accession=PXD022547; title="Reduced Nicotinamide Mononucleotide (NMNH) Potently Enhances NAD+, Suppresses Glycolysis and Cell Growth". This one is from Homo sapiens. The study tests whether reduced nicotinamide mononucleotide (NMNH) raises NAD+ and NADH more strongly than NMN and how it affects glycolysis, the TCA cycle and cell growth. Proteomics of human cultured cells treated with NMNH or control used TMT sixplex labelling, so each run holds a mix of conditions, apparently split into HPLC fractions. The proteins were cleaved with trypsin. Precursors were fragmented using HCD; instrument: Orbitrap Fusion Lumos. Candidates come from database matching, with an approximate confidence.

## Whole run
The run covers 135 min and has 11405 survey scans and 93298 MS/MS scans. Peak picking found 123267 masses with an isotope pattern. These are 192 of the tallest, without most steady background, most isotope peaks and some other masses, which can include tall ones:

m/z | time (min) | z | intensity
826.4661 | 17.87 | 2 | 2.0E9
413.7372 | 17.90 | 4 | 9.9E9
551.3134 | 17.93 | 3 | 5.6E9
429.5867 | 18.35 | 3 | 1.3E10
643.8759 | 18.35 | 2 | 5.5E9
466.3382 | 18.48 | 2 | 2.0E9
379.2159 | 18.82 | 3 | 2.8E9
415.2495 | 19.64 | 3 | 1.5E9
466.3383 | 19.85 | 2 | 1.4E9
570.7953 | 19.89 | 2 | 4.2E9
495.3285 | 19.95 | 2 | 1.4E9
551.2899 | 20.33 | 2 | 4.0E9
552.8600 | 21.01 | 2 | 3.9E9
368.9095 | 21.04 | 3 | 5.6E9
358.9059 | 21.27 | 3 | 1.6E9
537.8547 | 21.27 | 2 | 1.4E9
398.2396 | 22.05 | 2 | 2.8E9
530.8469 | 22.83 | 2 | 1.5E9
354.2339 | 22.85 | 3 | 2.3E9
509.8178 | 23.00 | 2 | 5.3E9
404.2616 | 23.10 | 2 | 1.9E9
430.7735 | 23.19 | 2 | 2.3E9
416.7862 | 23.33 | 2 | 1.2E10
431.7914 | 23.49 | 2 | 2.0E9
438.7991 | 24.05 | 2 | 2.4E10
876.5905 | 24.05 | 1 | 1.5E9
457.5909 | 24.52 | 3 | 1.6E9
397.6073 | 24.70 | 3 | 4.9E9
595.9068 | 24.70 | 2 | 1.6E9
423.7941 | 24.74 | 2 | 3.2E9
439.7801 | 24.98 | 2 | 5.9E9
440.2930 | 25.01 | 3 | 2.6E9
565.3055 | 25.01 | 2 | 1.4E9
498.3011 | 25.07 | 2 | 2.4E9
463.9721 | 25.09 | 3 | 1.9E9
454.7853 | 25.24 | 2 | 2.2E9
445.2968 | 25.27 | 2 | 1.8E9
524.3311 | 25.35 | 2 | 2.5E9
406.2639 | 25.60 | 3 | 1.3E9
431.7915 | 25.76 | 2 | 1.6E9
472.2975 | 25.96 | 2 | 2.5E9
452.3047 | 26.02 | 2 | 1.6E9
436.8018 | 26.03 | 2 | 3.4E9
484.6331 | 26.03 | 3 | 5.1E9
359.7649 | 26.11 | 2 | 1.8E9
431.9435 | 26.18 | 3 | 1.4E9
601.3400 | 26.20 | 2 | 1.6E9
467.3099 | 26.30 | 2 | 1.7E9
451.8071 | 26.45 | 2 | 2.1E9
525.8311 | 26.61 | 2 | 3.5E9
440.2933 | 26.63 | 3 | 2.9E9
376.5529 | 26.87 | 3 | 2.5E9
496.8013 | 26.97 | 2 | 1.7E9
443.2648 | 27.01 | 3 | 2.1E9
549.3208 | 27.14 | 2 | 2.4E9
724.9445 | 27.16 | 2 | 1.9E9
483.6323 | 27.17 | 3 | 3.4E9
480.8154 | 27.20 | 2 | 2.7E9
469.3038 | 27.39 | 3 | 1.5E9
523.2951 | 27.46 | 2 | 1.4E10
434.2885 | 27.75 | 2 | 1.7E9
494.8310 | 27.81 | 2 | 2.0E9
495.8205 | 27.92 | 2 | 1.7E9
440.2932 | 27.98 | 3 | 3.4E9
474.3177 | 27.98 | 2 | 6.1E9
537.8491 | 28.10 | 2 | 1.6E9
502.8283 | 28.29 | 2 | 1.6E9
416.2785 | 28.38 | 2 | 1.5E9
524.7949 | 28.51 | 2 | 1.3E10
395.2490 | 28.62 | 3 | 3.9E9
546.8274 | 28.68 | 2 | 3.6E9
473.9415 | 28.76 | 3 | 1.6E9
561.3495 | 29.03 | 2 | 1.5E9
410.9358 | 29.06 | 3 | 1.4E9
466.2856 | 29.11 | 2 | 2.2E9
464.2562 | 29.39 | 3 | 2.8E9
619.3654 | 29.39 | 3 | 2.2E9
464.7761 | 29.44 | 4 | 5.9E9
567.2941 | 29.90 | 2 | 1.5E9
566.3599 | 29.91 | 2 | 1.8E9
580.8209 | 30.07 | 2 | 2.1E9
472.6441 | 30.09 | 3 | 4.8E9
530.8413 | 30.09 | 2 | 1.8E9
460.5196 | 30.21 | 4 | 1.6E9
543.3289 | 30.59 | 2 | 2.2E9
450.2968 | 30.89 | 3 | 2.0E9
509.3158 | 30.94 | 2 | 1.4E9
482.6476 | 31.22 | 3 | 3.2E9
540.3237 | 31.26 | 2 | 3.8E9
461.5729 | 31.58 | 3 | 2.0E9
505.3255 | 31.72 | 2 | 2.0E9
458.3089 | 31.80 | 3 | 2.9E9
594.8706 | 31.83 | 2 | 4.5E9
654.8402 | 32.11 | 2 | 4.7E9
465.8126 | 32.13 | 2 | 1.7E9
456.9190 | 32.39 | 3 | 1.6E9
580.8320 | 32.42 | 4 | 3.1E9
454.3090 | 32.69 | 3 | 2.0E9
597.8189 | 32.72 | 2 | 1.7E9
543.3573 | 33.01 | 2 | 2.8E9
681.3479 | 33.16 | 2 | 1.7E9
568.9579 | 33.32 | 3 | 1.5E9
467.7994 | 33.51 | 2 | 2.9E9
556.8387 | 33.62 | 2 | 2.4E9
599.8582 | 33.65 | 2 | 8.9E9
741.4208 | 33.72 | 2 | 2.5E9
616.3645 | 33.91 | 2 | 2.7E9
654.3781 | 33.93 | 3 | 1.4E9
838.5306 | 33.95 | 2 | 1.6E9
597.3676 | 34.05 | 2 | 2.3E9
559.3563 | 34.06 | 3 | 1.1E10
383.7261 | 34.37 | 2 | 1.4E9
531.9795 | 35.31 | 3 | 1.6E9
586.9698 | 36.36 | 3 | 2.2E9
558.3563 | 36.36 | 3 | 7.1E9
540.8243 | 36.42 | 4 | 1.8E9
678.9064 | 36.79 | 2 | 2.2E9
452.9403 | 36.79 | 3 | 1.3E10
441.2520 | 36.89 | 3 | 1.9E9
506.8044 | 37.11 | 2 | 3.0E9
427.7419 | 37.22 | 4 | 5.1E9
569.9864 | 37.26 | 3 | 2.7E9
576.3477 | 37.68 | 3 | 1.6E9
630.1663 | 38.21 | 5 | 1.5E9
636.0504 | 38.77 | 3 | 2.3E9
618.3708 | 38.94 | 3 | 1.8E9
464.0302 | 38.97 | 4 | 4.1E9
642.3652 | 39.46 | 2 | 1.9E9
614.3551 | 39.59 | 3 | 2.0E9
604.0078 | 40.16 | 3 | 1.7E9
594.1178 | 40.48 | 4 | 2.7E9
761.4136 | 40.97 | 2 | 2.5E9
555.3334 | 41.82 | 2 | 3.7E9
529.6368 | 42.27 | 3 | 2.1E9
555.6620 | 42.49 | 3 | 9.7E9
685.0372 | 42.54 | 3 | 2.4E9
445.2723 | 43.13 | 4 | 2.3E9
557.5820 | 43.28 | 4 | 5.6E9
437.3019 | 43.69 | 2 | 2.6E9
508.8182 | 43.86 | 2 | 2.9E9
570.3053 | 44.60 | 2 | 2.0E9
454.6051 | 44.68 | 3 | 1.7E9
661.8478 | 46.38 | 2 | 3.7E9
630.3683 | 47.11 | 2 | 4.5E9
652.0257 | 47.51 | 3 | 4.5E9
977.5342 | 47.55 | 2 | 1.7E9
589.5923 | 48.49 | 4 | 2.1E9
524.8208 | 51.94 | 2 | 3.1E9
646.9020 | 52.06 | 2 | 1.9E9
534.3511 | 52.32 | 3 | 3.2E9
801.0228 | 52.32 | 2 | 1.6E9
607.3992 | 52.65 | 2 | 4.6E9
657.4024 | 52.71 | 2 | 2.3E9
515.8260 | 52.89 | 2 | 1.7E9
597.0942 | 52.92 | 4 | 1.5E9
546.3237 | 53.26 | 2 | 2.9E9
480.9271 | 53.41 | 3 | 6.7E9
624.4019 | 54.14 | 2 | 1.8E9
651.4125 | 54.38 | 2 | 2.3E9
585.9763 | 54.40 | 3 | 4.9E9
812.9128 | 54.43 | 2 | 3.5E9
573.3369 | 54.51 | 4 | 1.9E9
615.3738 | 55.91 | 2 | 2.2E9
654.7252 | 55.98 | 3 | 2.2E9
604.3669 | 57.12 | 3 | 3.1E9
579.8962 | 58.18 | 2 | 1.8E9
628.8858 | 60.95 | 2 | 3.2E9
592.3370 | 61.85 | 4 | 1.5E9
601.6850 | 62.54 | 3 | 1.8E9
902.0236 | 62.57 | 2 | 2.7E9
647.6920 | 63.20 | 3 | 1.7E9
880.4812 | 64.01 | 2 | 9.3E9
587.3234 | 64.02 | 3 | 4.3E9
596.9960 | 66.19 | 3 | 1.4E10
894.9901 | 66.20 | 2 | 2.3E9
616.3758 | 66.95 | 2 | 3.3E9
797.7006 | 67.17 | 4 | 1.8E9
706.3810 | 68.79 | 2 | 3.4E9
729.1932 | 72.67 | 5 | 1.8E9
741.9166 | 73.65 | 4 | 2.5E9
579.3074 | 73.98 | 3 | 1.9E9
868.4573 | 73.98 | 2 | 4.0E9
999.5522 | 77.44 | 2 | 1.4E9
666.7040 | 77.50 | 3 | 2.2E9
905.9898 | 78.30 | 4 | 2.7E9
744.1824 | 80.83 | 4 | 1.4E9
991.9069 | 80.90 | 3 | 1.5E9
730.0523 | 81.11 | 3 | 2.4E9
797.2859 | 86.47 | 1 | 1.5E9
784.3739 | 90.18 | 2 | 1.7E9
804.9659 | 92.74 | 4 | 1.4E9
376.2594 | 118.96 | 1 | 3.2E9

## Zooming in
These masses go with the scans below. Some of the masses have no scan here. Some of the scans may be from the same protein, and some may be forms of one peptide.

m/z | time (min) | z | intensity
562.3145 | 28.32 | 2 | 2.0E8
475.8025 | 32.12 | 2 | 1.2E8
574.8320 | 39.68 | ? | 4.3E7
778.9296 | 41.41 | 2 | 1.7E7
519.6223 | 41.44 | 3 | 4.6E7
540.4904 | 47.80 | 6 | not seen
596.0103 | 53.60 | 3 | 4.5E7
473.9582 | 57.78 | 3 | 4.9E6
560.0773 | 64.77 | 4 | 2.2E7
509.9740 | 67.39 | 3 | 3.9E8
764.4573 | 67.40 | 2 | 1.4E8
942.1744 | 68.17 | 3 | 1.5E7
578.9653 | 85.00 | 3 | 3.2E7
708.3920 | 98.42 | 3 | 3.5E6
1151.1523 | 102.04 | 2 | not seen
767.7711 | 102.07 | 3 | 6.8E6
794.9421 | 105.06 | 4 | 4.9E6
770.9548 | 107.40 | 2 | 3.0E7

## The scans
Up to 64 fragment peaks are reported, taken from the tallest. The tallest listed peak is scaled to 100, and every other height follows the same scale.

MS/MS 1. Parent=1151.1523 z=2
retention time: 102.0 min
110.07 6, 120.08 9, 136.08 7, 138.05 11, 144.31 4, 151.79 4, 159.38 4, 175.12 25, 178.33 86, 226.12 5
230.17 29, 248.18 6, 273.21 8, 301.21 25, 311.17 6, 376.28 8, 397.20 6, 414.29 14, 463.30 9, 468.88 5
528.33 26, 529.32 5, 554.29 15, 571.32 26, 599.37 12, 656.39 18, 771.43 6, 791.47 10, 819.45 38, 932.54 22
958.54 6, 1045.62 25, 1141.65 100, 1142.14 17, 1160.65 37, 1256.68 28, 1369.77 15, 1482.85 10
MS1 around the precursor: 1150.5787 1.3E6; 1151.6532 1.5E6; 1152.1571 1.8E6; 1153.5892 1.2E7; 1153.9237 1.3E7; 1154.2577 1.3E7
Matches:
1) (tmt)-ALNAGYILN(deam)GLTVSIPGLER - very strong, 99%
Protein: Coatomer subunit gamma-1 (COPG1, Q9Y678)
What each peak is: 175.12 y1, 571.32 y5, 771.43 y7, 1141.65 y11, 1256.68 y12, 1369.77 y13, 1482.85 y14, 301.21 b1, 414.29 b2, 528.33 b3, 599.37 b4, 656.39 b5, 819.45 b6, 932.54 b7, 1045.62 b8, 1160.65 b9, 554.29 y5-NH3, 273.21 a1, 1142.14 parent-H2O 2+, 136.08 imm Y, 230.17 whole tag

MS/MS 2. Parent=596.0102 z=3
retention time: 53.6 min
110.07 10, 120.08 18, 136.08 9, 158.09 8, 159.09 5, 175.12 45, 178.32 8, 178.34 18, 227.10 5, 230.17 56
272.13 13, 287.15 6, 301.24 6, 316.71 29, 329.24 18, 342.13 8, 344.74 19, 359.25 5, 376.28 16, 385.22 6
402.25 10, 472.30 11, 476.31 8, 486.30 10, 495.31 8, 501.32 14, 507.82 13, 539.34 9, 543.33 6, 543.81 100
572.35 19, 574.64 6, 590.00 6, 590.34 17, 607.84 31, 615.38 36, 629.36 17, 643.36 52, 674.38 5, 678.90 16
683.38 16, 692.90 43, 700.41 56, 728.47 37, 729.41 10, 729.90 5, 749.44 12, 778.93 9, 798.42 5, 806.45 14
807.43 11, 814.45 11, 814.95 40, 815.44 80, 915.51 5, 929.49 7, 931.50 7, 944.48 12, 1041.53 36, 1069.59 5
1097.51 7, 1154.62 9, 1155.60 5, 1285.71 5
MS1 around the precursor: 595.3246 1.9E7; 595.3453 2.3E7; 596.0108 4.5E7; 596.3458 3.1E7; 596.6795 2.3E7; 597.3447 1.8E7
Matches:
1) (tmt)-VFRLPEDQAVINR - very strong, 99%
Protein: Dihydroorotate dehydrogenase (quinone), mitochondrial (DHODH, Q02127)
What each peak is: 175.12 y1, 402.25 y3, 501.32 y4, 572.35 y5, 700.41 y6, 815.44 y7, 944.48 y8, 1041.53 y9, 1154.62 y10, 329.24 b1, 476.31 b2, 316.71 b3 2+, 486.30 b6 2+, 543.81 b7 2+, 607.84 b8 2+, 1285.71 b9, 643.36 b9 2+, 692.90 b10 2+, 749.44 b11 2+, 158.09 y1-NH3, 272.13 y2-NH3, 385.22 y3-NH3, 683.38 y6-NH3, 798.42 y7-NH3, 615.38 b3-NH3, 728.47 b4-NH3, 1069.59 b7-NH3, 301.24 a1, 590.00 parent-H2O 3+, 590.34 parent-NH3 3+, 227.10 int. PE, 342.13 int. PED, 120.08 imm F, 230.17 whole tag

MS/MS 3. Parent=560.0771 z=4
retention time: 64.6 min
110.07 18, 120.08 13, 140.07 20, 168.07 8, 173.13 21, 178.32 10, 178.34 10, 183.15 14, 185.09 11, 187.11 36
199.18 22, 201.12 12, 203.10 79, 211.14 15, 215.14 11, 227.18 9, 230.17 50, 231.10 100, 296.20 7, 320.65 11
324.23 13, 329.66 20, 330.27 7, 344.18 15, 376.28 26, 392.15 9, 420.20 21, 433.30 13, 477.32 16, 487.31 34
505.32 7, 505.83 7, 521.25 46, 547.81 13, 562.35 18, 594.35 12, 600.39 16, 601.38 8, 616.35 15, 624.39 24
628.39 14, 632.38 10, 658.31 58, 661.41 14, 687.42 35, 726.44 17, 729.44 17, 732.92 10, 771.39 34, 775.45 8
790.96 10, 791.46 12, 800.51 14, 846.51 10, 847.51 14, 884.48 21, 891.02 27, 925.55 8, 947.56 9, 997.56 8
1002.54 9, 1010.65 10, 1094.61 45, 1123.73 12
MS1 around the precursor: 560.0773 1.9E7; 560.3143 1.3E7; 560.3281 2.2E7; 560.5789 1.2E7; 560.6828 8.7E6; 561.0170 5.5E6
Matches: none found

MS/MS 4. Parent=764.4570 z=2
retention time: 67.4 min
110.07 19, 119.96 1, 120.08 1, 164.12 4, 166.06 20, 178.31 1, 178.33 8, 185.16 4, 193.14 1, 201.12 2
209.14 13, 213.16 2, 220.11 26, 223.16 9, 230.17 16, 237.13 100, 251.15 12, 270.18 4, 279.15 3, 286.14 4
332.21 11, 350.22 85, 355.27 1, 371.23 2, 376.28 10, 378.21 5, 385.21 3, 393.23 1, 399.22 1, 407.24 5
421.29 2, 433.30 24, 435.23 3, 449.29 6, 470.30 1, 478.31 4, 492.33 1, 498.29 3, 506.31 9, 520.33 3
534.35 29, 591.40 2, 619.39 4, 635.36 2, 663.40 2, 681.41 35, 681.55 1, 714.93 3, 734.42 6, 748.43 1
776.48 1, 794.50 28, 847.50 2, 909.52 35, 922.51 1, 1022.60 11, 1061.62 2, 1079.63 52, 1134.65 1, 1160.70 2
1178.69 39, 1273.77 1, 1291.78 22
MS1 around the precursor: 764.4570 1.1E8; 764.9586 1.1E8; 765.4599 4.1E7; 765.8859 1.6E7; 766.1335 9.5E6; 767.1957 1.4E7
Matches:
1) VHLVGIDIFTGK(tmt) - very strong, 99%
Protein: Eukaryotic translation initiation factor 5A-1 (EIF5A, P63241) (or a close relative)
What each peak is: 376.28 y1, 433.30 y2, 534.35 y3, 681.41 y4, 794.50 y5, 909.52 y6, 1022.60 y7, 1079.63 y8, 1178.69 y9, 1291.78 y10, 714.93 y11 2+, 237.13 b2, 350.22 b3, 449.29 b4, 506.31 b5, 619.39 b6, 734.42 b7, 847.50 b8, 663.40 y4-H2O, 776.48 y5-H2O, 1061.62 y8-H2O, 1160.70 y9-H2O, 1273.77 y10-H2O, 332.21 b3-H2O, 209.14 a2, 421.29 a4, 478.31 a5, 591.40 a6, 185.16 int. LV-CO, 213.16 int. LV, 223.16 int. HL-CO, 251.15 int. HL, 270.18 int. LVG, 286.14 int. GID, 385.21 int. VGID, 399.22 int. GIDI, 407.24 int. HLVG, 110.07 imm H, 120.08 imm F, 230.17 whole tag

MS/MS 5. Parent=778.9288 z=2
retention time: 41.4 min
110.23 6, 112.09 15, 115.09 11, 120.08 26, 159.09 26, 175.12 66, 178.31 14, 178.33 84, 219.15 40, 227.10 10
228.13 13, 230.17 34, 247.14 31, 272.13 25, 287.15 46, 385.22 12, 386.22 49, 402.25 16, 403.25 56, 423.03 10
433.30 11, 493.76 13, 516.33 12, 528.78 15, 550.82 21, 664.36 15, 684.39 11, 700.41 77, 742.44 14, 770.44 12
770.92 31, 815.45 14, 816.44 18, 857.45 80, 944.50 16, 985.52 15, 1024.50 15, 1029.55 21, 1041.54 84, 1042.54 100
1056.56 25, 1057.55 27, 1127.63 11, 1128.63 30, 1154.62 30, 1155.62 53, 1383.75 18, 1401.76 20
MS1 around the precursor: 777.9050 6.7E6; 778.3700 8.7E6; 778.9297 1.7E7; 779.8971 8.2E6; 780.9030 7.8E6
Relative to scan 2, this peptide measures about 229.17 Da lighter. Recurring here: scan 2's y1, y3, y6, y7, y8, y9 and y10. Shifted by that mass, divided by the ion's charge: that scan's b2 to 247.14, b9 to 1056.56, b9 2+ to 528.78.
Matches:
1) VFRLPEDQAVINR - very strong, 99%
Protein: Dihydroorotate dehydrogenase (quinone), mitochondrial (DHODH, Q02127)
What each peak is: 175.12 y1, 402.25 y3, 700.41 y6, 815.45 y7, 944.50 y8, 1041.54 y9, 1154.62 y10, 247.14 b2, 403.25 b3, 516.33 b4, 742.44 b6, 857.45 b7, 985.52 b8, 1056.56 b9, 528.78 b9 2+, 1155.62 b10, 272.13 y2-NH3, 385.22 y3-NH3, 1024.50 y9-NH3, 386.22 b3-NH3, 219.15 a2, 1127.63 a10, 227.10 int. PE, 228.13 int. IN, 112.09 imm R-NH3, 120.08 imm F, 1042.54 y9 isotope, 1057.55 b9 isotope

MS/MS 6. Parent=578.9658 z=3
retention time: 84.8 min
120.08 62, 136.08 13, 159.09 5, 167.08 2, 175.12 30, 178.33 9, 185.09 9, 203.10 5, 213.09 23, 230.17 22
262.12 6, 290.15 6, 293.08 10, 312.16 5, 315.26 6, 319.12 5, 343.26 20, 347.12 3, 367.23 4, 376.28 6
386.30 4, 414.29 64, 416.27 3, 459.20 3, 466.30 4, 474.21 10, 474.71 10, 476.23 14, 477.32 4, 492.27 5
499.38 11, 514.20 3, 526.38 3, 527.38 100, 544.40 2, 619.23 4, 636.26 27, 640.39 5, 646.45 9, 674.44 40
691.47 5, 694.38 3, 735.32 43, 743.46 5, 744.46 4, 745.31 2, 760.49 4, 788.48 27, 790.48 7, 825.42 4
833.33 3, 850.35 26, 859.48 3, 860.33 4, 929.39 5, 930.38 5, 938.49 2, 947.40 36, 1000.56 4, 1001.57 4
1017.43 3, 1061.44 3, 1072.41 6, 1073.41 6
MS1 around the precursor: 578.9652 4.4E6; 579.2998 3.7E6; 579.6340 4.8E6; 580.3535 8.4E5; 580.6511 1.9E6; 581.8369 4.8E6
Matches:
1) (tmt)-LALFNPDVC(cam)WDR - very strong, 99%
Protein: Cytochrome c oxidase subunit NDUFA4 (NDUFA4, O00483)
What each peak is: 175.12 y1, 290.15 y2, 476.23 y3, 636.26 y4, 735.32 y5, 850.35 y6, 947.40 y7, 474.21 y7 2+, 1061.44 y8, 343.26 b1, 414.29 b2, 527.38 b3, 674.44 b4, 788.48 b5, 1000.56 b7, 459.20 y3-NH3, 619.23 y4-NH3, 929.39 y7-H2O, 930.38 y7-NH3, 315.26 a1, 386.30 a2, 499.38 a3, 646.45 a4, 760.49 a5, 185.09 int. PD-CO, 213.09 int. PD, 262.12 int. FN, 312.16 int. PDV, 319.12 int. C(cam)W-CO, 347.12 int. C(cam)W, 120.08 imm F, 159.09 imm W, 230.17 whole tag, 474.71 y7 2+ isotope, 1001.57 b7 isotope

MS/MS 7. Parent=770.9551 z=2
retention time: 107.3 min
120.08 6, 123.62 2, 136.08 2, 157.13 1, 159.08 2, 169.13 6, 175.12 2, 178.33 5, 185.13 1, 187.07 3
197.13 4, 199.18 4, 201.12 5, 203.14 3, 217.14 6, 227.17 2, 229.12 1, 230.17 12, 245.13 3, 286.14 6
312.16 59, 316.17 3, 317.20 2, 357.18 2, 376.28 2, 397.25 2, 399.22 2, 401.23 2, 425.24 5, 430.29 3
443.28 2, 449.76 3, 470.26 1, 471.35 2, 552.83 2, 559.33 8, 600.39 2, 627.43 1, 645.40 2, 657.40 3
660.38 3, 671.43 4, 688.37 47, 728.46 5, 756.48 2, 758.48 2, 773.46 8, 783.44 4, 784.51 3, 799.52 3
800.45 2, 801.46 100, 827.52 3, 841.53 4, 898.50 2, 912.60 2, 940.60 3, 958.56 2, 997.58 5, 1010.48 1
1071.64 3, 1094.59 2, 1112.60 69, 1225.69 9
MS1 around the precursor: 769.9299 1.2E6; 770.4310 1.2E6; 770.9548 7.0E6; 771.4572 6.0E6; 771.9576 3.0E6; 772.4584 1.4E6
Matches:
1) (tmt)-SLEELPVDIILA - very strong, 99%
Protein: Coatomer subunit gamma-1 (COPG1, Q9Y678)
What each peak is: 203.14 y2, 317.20 b1, 430.29 b2, 559.33 b3, 688.37 b4, 801.46 b5, 898.50 b6, 997.58 b7, 1112.60 b8, 1225.69 b9, 185.13 y2-H2O, 783.44 b5-H2O, 1094.59 b8-H2O, 660.38 a4, 773.46 a5, 169.13 int. PV-CO, 197.13 int. PV, 199.18 int. II-CO, 201.12 int. DI-CO, 227.17 int. II, 229.12 int. DI, 312.16 int. PVD, 425.24 int. LPVD, 230.17 whole tag

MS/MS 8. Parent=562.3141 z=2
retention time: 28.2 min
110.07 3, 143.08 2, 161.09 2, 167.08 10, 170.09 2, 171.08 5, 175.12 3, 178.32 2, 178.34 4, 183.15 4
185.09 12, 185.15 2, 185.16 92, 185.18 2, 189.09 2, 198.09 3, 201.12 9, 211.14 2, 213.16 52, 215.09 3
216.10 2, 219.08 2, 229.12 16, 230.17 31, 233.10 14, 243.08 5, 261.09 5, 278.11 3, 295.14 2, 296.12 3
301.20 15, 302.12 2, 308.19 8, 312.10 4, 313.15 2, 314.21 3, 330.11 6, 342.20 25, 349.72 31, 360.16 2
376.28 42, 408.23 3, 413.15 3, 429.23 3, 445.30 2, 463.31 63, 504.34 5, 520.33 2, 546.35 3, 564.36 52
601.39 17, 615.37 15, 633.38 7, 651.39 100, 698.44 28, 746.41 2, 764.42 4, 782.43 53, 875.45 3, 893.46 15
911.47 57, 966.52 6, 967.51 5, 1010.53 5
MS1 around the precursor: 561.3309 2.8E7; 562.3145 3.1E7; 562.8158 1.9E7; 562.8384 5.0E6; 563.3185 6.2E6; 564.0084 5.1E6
Matches:
1) IVEMSTSK(tmt) - very strong, 99%
Protein: Eukaryotic translation initiation factor 5A-1 (EIF5A, P63241) (or a close relative)
What each peak is: 376.28 y1, 463.31 y2, 564.36 y3, 651.39 y4, 782.43 y5, 911.47 y6, 1010.53 y7, 213.16 b2, 342.20 b3, 445.30 y2-H2O, 546.35 y3-H2O, 633.38 y4-H2O, 764.42 y5-H2O, 893.46 y6-H2O, 185.16 a2, 314.21 a3, 161.09 int. ST-CO, 171.08 int. ST-H2O, 189.09 int. ST, 201.12 int. VE-CO, 219.08 int. MS, 229.12 int. VE, 233.10 int. EM-CO, 243.08 int. EM-H2O, 261.09 int. EM, 360.16 int. VEM, 230.17 whole tag

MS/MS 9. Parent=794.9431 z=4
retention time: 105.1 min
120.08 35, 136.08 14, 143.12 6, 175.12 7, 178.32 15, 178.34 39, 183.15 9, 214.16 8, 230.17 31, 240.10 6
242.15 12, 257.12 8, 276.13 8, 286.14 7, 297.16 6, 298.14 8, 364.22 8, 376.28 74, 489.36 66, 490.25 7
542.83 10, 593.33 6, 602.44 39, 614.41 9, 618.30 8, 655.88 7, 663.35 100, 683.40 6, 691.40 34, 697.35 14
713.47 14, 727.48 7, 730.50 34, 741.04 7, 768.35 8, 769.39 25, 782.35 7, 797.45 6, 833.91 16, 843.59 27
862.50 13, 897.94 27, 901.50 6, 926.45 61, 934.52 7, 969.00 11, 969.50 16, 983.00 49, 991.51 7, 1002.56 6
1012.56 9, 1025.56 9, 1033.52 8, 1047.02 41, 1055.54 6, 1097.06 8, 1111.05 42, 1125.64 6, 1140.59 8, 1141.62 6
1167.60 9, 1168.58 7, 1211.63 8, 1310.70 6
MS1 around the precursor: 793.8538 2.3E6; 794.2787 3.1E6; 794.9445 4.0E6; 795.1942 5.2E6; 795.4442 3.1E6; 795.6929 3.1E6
Matches:
1) (tmt)-MEYEWK(tmt)PDEQGLQQILQLLK(tmt) - very strong, 99%
Protein: Transportin-1 (TNPO1, Q92973)
What each peak is: 376.28 y1, 489.36 y2, 602.44 y3, 730.50 y4, 843.59 y5, 490.25 b2, 663.35 b6 2+, 769.39 b8 2+, 833.91 b9 2+, 897.94 b10 2+, 926.45 b11 2+, 983.00 b12 2+, 1047.02 b13 2+, 1111.05 b14 2+, 1167.60 b15 2+, 713.47 y4-NH3, 214.16 int. LQ-CO, 242.15 int. LQ, 257.12 int. QQ, 136.08 imm Y, 230.17 whole tag

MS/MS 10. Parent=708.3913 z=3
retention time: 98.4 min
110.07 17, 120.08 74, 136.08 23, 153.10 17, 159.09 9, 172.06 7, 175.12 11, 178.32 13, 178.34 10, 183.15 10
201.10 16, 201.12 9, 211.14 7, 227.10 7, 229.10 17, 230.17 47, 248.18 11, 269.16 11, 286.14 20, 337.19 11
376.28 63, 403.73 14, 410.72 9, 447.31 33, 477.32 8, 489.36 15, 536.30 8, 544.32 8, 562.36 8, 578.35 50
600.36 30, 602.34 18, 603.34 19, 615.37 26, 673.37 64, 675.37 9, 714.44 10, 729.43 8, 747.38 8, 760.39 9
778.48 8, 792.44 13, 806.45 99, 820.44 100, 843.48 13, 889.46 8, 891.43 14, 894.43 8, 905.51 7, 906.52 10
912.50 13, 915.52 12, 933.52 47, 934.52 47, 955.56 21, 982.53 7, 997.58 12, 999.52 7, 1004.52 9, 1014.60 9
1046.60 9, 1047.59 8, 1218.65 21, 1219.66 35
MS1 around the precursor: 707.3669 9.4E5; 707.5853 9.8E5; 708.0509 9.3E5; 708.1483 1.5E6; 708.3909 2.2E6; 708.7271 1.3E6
Matches:
1) (tmt)-SGVEAFILGDVPMMAK(tmt) - very strong, 99%
Protein: Sorting nexin-33 (SNX33, Q8WV41)
What each peak is: 376.28 y1, 447.31 y2, 578.35 y3, 806.45 y5, 403.73 y5 2+, 905.51 y6, 602.34 b4, 673.37 b5, 820.44 b6, 933.52 b7, 1046.60 b8, 1218.65 b10, 792.44 a6, 201.10 int. PM-CO, 229.10 int. PM, 286.14 int. GVE, 120.08 imm F, 230.17 whole tag, 934.52 b7 isotope

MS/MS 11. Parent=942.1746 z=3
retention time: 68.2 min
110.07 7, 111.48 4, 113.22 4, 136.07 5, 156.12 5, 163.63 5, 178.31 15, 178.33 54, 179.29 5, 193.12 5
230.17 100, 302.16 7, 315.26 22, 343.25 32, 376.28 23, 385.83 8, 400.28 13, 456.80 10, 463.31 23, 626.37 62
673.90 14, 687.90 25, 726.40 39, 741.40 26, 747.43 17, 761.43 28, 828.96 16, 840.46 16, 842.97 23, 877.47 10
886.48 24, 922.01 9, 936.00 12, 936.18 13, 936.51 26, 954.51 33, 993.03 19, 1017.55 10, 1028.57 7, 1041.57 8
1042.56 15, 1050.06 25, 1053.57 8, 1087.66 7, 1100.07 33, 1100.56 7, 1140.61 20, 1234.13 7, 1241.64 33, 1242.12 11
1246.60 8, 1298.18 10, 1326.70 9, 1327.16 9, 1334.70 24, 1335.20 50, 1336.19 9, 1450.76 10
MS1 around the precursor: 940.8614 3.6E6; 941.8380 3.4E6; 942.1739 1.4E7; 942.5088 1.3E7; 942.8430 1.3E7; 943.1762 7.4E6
Matches:
1) (tmt)-LGPNDQYK(tmt)FYSVNVDYSK(tmt) - very strong, 99%
Protein: Cytochrome c oxidase subunit NDUFA4 (NDUFA4, O00483)
What each peak is: 376.28 y1, 463.31 y2, 626.37 y3, 741.40 y4, 840.46 y5, 954.51 y6, 1053.57 y7, 1140.61 y8, 1450.76 y10, 1050.06 y13 2+, 1241.64 y17 2+, 343.25 b1, 400.28 b2, 726.40 b5, 687.90 b8 2+, 761.43 b9 2+, 842.97 b10 2+, 886.48 b11 2+, 936.00 b12 2+, 993.03 b13 2+, 1042.56 b14 2+, 1100.07 b15 2+, 1041.57 y13-NH3 2+, 877.47 b11-H2O 2+, 315.26 a1, 936.18 parent-H2O 3+, 936.51 parent-NH3 3+, 136.07 imm Y, 230.17 whole tag

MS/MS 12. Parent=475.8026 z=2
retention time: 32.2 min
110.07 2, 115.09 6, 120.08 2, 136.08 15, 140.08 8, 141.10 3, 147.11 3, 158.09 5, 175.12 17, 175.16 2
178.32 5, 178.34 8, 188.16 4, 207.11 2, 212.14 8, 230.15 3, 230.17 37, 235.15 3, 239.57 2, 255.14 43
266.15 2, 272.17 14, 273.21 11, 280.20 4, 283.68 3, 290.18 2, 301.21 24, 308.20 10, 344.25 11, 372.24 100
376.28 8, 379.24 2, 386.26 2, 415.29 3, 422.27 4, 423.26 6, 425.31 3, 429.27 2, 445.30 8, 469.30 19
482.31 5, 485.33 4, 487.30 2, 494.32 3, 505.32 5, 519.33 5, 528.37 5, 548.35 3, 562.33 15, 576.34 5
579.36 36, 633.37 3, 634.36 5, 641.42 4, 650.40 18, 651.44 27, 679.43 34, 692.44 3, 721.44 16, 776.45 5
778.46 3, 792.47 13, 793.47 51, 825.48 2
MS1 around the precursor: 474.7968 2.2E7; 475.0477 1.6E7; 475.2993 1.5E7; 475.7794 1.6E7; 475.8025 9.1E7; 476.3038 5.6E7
Matches:
1) (tmt)-AAPPLPR - strong, 95%
Protein: Isoform 2 of NADH dehydrogenase [ubiquinone] flavoprotein 3, mitochondrial (NDUFV3, P56181-2) (or a close relative)
What each peak is: 175.12 y1, 272.17 y2, 482.31 y4, 579.36 y5, 290.18 y5 2+, 650.40 y6, 301.21 b1, 372.24 b2, 469.30 b3, 679.43 b5, 158.09 y1-NH3, 255.14 y2-NH3, 562.33 y5-NH3, 633.37 y6-NH3, 273.21 a1, 344.25 a2, 651.44 a5, 308.20 int. PPL, 379.24 int. APPL, 230.17 whole tag

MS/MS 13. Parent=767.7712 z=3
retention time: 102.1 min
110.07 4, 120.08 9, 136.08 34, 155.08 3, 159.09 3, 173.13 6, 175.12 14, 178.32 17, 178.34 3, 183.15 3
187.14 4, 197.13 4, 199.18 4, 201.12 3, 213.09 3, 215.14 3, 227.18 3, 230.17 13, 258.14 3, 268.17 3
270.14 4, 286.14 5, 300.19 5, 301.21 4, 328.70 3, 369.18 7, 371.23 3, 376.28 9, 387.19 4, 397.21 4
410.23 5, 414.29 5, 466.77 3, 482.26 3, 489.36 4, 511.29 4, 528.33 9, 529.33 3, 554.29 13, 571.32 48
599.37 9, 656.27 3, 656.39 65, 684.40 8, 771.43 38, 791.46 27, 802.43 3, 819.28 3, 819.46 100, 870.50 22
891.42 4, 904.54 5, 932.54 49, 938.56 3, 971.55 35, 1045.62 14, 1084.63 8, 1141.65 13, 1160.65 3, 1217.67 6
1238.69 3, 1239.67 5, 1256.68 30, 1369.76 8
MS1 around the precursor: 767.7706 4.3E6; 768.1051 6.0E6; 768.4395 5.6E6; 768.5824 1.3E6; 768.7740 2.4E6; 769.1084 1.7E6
The same neutral mass as scan 1, in a different charge state and at about the same time. The peaks in common include that scan's b8, b9, y1, y5, y7, y11, y12 and y13.
Matches:
1) (tmt)-ALNAGYILN(deam)GLTVSIPGLER - very strong, 99%
Protein: Coatomer subunit gamma-1 (COPG1, Q9Y678)
What each peak is: 175.12 y1, 571.32 y5, 684.40 y6, 771.43 y7, 870.50 y8, 971.55 y9, 1084.63 y10, 1141.65 y11, 1256.68 y12, 1369.76 y13, 301.21 b1, 414.29 b2, 528.33 b3, 599.37 b4, 656.39 b5, 819.46 b6, 932.54 b7, 1045.62 b8, 1160.65 b9, 1217.67 b10, 554.29 y5-NH3, 802.43 b6-NH3, 791.46 a6, 155.08 int. PG, 173.13 int. TV-CO, 187.14 int. LT-CO, 197.13 int. LT-H2O, 199.18 int. IL-CO, 201.12 int. TV, 215.14 int. LT, 227.18 int. IL, 268.17 int. IPG, 286.14 int. LN(deam)G, 300.19 int. VSI, 371.23 int. GLTV, 387.19 int. N(deam)GLT, 397.21 int. PGLE, 136.08 imm Y, 230.17 whole tag

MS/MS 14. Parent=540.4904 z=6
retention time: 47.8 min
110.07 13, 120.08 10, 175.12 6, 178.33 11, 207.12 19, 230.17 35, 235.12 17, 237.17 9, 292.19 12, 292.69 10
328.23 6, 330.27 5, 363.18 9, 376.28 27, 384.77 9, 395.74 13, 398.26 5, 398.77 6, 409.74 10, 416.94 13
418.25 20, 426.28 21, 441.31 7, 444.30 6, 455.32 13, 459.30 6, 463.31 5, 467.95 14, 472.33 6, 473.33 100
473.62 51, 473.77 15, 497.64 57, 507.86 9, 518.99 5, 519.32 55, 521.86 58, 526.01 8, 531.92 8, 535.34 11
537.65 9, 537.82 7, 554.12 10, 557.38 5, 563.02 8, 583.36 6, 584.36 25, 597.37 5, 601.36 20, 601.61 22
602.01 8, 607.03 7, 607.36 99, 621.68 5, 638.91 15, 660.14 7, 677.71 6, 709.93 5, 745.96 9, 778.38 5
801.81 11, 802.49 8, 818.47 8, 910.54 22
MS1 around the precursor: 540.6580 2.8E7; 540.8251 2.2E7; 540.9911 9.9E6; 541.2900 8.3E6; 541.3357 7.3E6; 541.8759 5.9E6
Matches:
1) (tmt)-TLLQK(tmt)PHVDITDPEK(tmt)PHQPK(tmt) - very strong, 99%
Protein: Isoform 2 of NADH dehydrogenase [ubiquinone] flavoprotein 3, mitochondrial (NDUFV3, P56181-2)
What each peak is: 376.28 y1, 473.33 y2, 237.17 y2 2+, 418.25 y5 2+, 398.26 y6 3+, 709.93 y8 2+, 473.62 y8 3+, 621.68 y12 3+, 444.30 b2, 557.38 b3, 521.86 b5 2+, 638.91 b7 2+, 426.28 b7 3+, 459.30 b8 3+, 745.96 b9 2+, 497.64 b9 3+, 802.49 b10 2+, 535.34 b10 3+, 910.54 b12 2+, 607.36 b12 3+, 801.81 b15 3+, 455.32 y2-H2O, 584.36 y3-NH3, 292.69 y3-NH3 2+, 818.47 y5-NH3, 409.74 y5-NH3 2+, 537.65 parent-NH3 6+, 207.12 int. PH-CO, 235.12 int. PH, 363.18 int. PHQ, 110.07 imm H, 230.17 whole tag, 537.82 parent-NH3 6+ isotope

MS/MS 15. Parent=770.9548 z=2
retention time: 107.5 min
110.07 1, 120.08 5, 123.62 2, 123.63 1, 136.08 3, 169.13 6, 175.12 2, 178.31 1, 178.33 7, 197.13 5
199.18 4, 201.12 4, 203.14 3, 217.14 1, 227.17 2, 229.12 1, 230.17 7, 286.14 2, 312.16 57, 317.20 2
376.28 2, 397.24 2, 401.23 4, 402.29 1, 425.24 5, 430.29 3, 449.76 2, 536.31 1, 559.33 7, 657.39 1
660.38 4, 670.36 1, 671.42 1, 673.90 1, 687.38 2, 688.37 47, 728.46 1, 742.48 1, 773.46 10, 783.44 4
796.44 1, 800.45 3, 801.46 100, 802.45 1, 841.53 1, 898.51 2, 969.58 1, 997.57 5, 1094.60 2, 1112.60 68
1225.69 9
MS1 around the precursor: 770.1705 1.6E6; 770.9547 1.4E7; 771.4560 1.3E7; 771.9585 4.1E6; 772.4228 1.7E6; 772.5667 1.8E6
Same precursor as scan 7 and at about the same time. Recurring here: scan 7's b3, b4, b5, b6, b7, b8, b9 and y2.
Matches:
1) (tmt)-SLEELPVDIILA - very strong, 99%
Protein: Coatomer subunit gamma-1 (COPG1, Q9Y678)
What each peak is: 203.14 y2, 317.20 b1, 430.29 b2, 559.33 b3, 688.37 b4, 801.46 b5, 898.51 b6, 997.57 b7, 1112.60 b8, 1225.69 b9, 670.36 b4-H2O, 783.44 b5-H2O, 1094.60 b8-H2O, 402.29 a2, 660.38 a4, 773.46 a5, 969.58 a7, 169.13 int. PV-CO, 197.13 int. PV, 199.18 int. II-CO, 201.12 int. DI-CO, 227.17 int. II, 229.12 int. DI, 312.16 int. PVD, 425.24 int. LPVD, 230.17 whole tag

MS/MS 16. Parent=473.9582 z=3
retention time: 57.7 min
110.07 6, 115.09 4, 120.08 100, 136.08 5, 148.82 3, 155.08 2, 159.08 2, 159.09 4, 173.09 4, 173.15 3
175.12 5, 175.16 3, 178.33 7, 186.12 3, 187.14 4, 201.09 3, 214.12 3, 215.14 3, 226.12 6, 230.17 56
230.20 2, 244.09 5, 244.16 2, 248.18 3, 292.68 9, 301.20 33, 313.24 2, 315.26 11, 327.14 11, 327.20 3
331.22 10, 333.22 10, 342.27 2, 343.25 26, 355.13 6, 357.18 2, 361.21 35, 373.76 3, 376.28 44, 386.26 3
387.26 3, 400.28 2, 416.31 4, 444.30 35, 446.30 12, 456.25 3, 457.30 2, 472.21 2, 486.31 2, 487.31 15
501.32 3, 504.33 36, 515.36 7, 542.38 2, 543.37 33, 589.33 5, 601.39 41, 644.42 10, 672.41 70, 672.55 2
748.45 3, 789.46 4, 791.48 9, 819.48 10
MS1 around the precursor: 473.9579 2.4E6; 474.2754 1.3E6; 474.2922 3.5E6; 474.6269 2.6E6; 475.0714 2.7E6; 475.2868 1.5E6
Matches:
1) (tmt)-TLVEFPQK(tmt) - very strong, 99%
Protein: Isoform 2 of NADH dehydrogenase [ubiquinone] flavoprotein 3, mitochondrial (NDUFV3, P56181-2)
What each peak is: 376.28 y1, 504.33 y2, 601.39 y3, 301.20 y3 2+, 748.45 y4, 331.22 b1, 444.30 b2, 543.37 b3, 672.41 b4, 819.48 b5, 487.31 y2-NH3, 244.16 y2-NH3 2+, 292.68 y3-NH3 2+, 416.31 a2, 644.42 a4, 791.48 a5, 226.12 int. PQ, 120.08 imm F, 230.17 whole tag

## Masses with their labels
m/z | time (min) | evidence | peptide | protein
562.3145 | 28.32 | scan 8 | IVEMSTSK(tmt) | EIF5A (or a close relative)
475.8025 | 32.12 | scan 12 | (tmt)-AAPPLPR | NDUFV3 (or a close relative)
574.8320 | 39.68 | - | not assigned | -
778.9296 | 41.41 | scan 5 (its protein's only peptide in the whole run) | VFRLPEDQAVINR | DHODH (rests on one peptide)
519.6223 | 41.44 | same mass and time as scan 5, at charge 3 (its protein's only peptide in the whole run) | VFRLPEDQAVINR | DHODH (rests on one peptide)
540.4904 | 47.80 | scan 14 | (tmt)-TLLQK(tmt)PHVDITDPEK(tmt)PHQPK(tmt) | NDUFV3
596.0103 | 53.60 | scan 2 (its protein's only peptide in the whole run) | (tmt)-VFRLPEDQAVINR | DHODH (rests on one peptide)
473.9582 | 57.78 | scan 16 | (tmt)-TLVEFPQK(tmt) | NDUFV3
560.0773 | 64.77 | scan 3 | not assigned | -
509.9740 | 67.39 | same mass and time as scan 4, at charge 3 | VHLVGIDIFTGK(tmt) | EIF5A (or a close relative)
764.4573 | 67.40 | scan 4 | VHLVGIDIFTGK(tmt) | EIF5A (or a close relative)
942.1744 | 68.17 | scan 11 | (tmt)-LGPNDQYK(tmt)FYSVNVDYSK(tmt) | NDUFA4
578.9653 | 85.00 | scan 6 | (tmt)-LALFNPDVC(cam)WDR | NDUFA4
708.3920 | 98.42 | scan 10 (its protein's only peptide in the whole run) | (tmt)-SGVEAFILGDVPMMAK(tmt) | SNX33 (rests on one peptide)
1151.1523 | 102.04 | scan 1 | (tmt)-ALNAGYILN(deam)GLTVSIPGLER | COPG1
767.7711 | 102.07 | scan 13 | (tmt)-ALNAGYILN(deam)GLTVSIPGLER | COPG1
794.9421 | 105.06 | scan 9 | (tmt)-MEYEWK(tmt)PDEQGLQQILQLLK(tmt) | TNPO1
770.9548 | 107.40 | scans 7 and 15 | (tmt)-SLEELPVDIILA | COPG1

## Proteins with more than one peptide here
- Scans 1, 7, 13 and 15: 2 peptides of Coatomer subunit gamma-1 (COPG1, Q9Y678). These scans cover residues 541-560 and 860-871 of its 874 residues.
- Scans 4 and 8: 2 peptides of Eukaryotic translation initiation factor 5A-1 (EIF5A, P63241). These scans cover residues 40-47 and 56-67 of its 154 residues. Each could also come from a close relative.
- Scans 6 and 11: 2 peptides of Cytochrome c oxidase subunit NDUFA4 (NDUFA4, O00483). These scans cover residues 36-47 and 56-73 of its 81 residues.
- Scans 12, 14 and 16: 3 peptides of Isoform 2 of NADH dehydrogenase [ubiquinone] flavoprotein 3, mitochondrial (NDUFV3, P56181-2). These scans cover residues 120-127, 209-228 and 345-351 of its 473 residues. 1 of the peptides could also come from a close relative.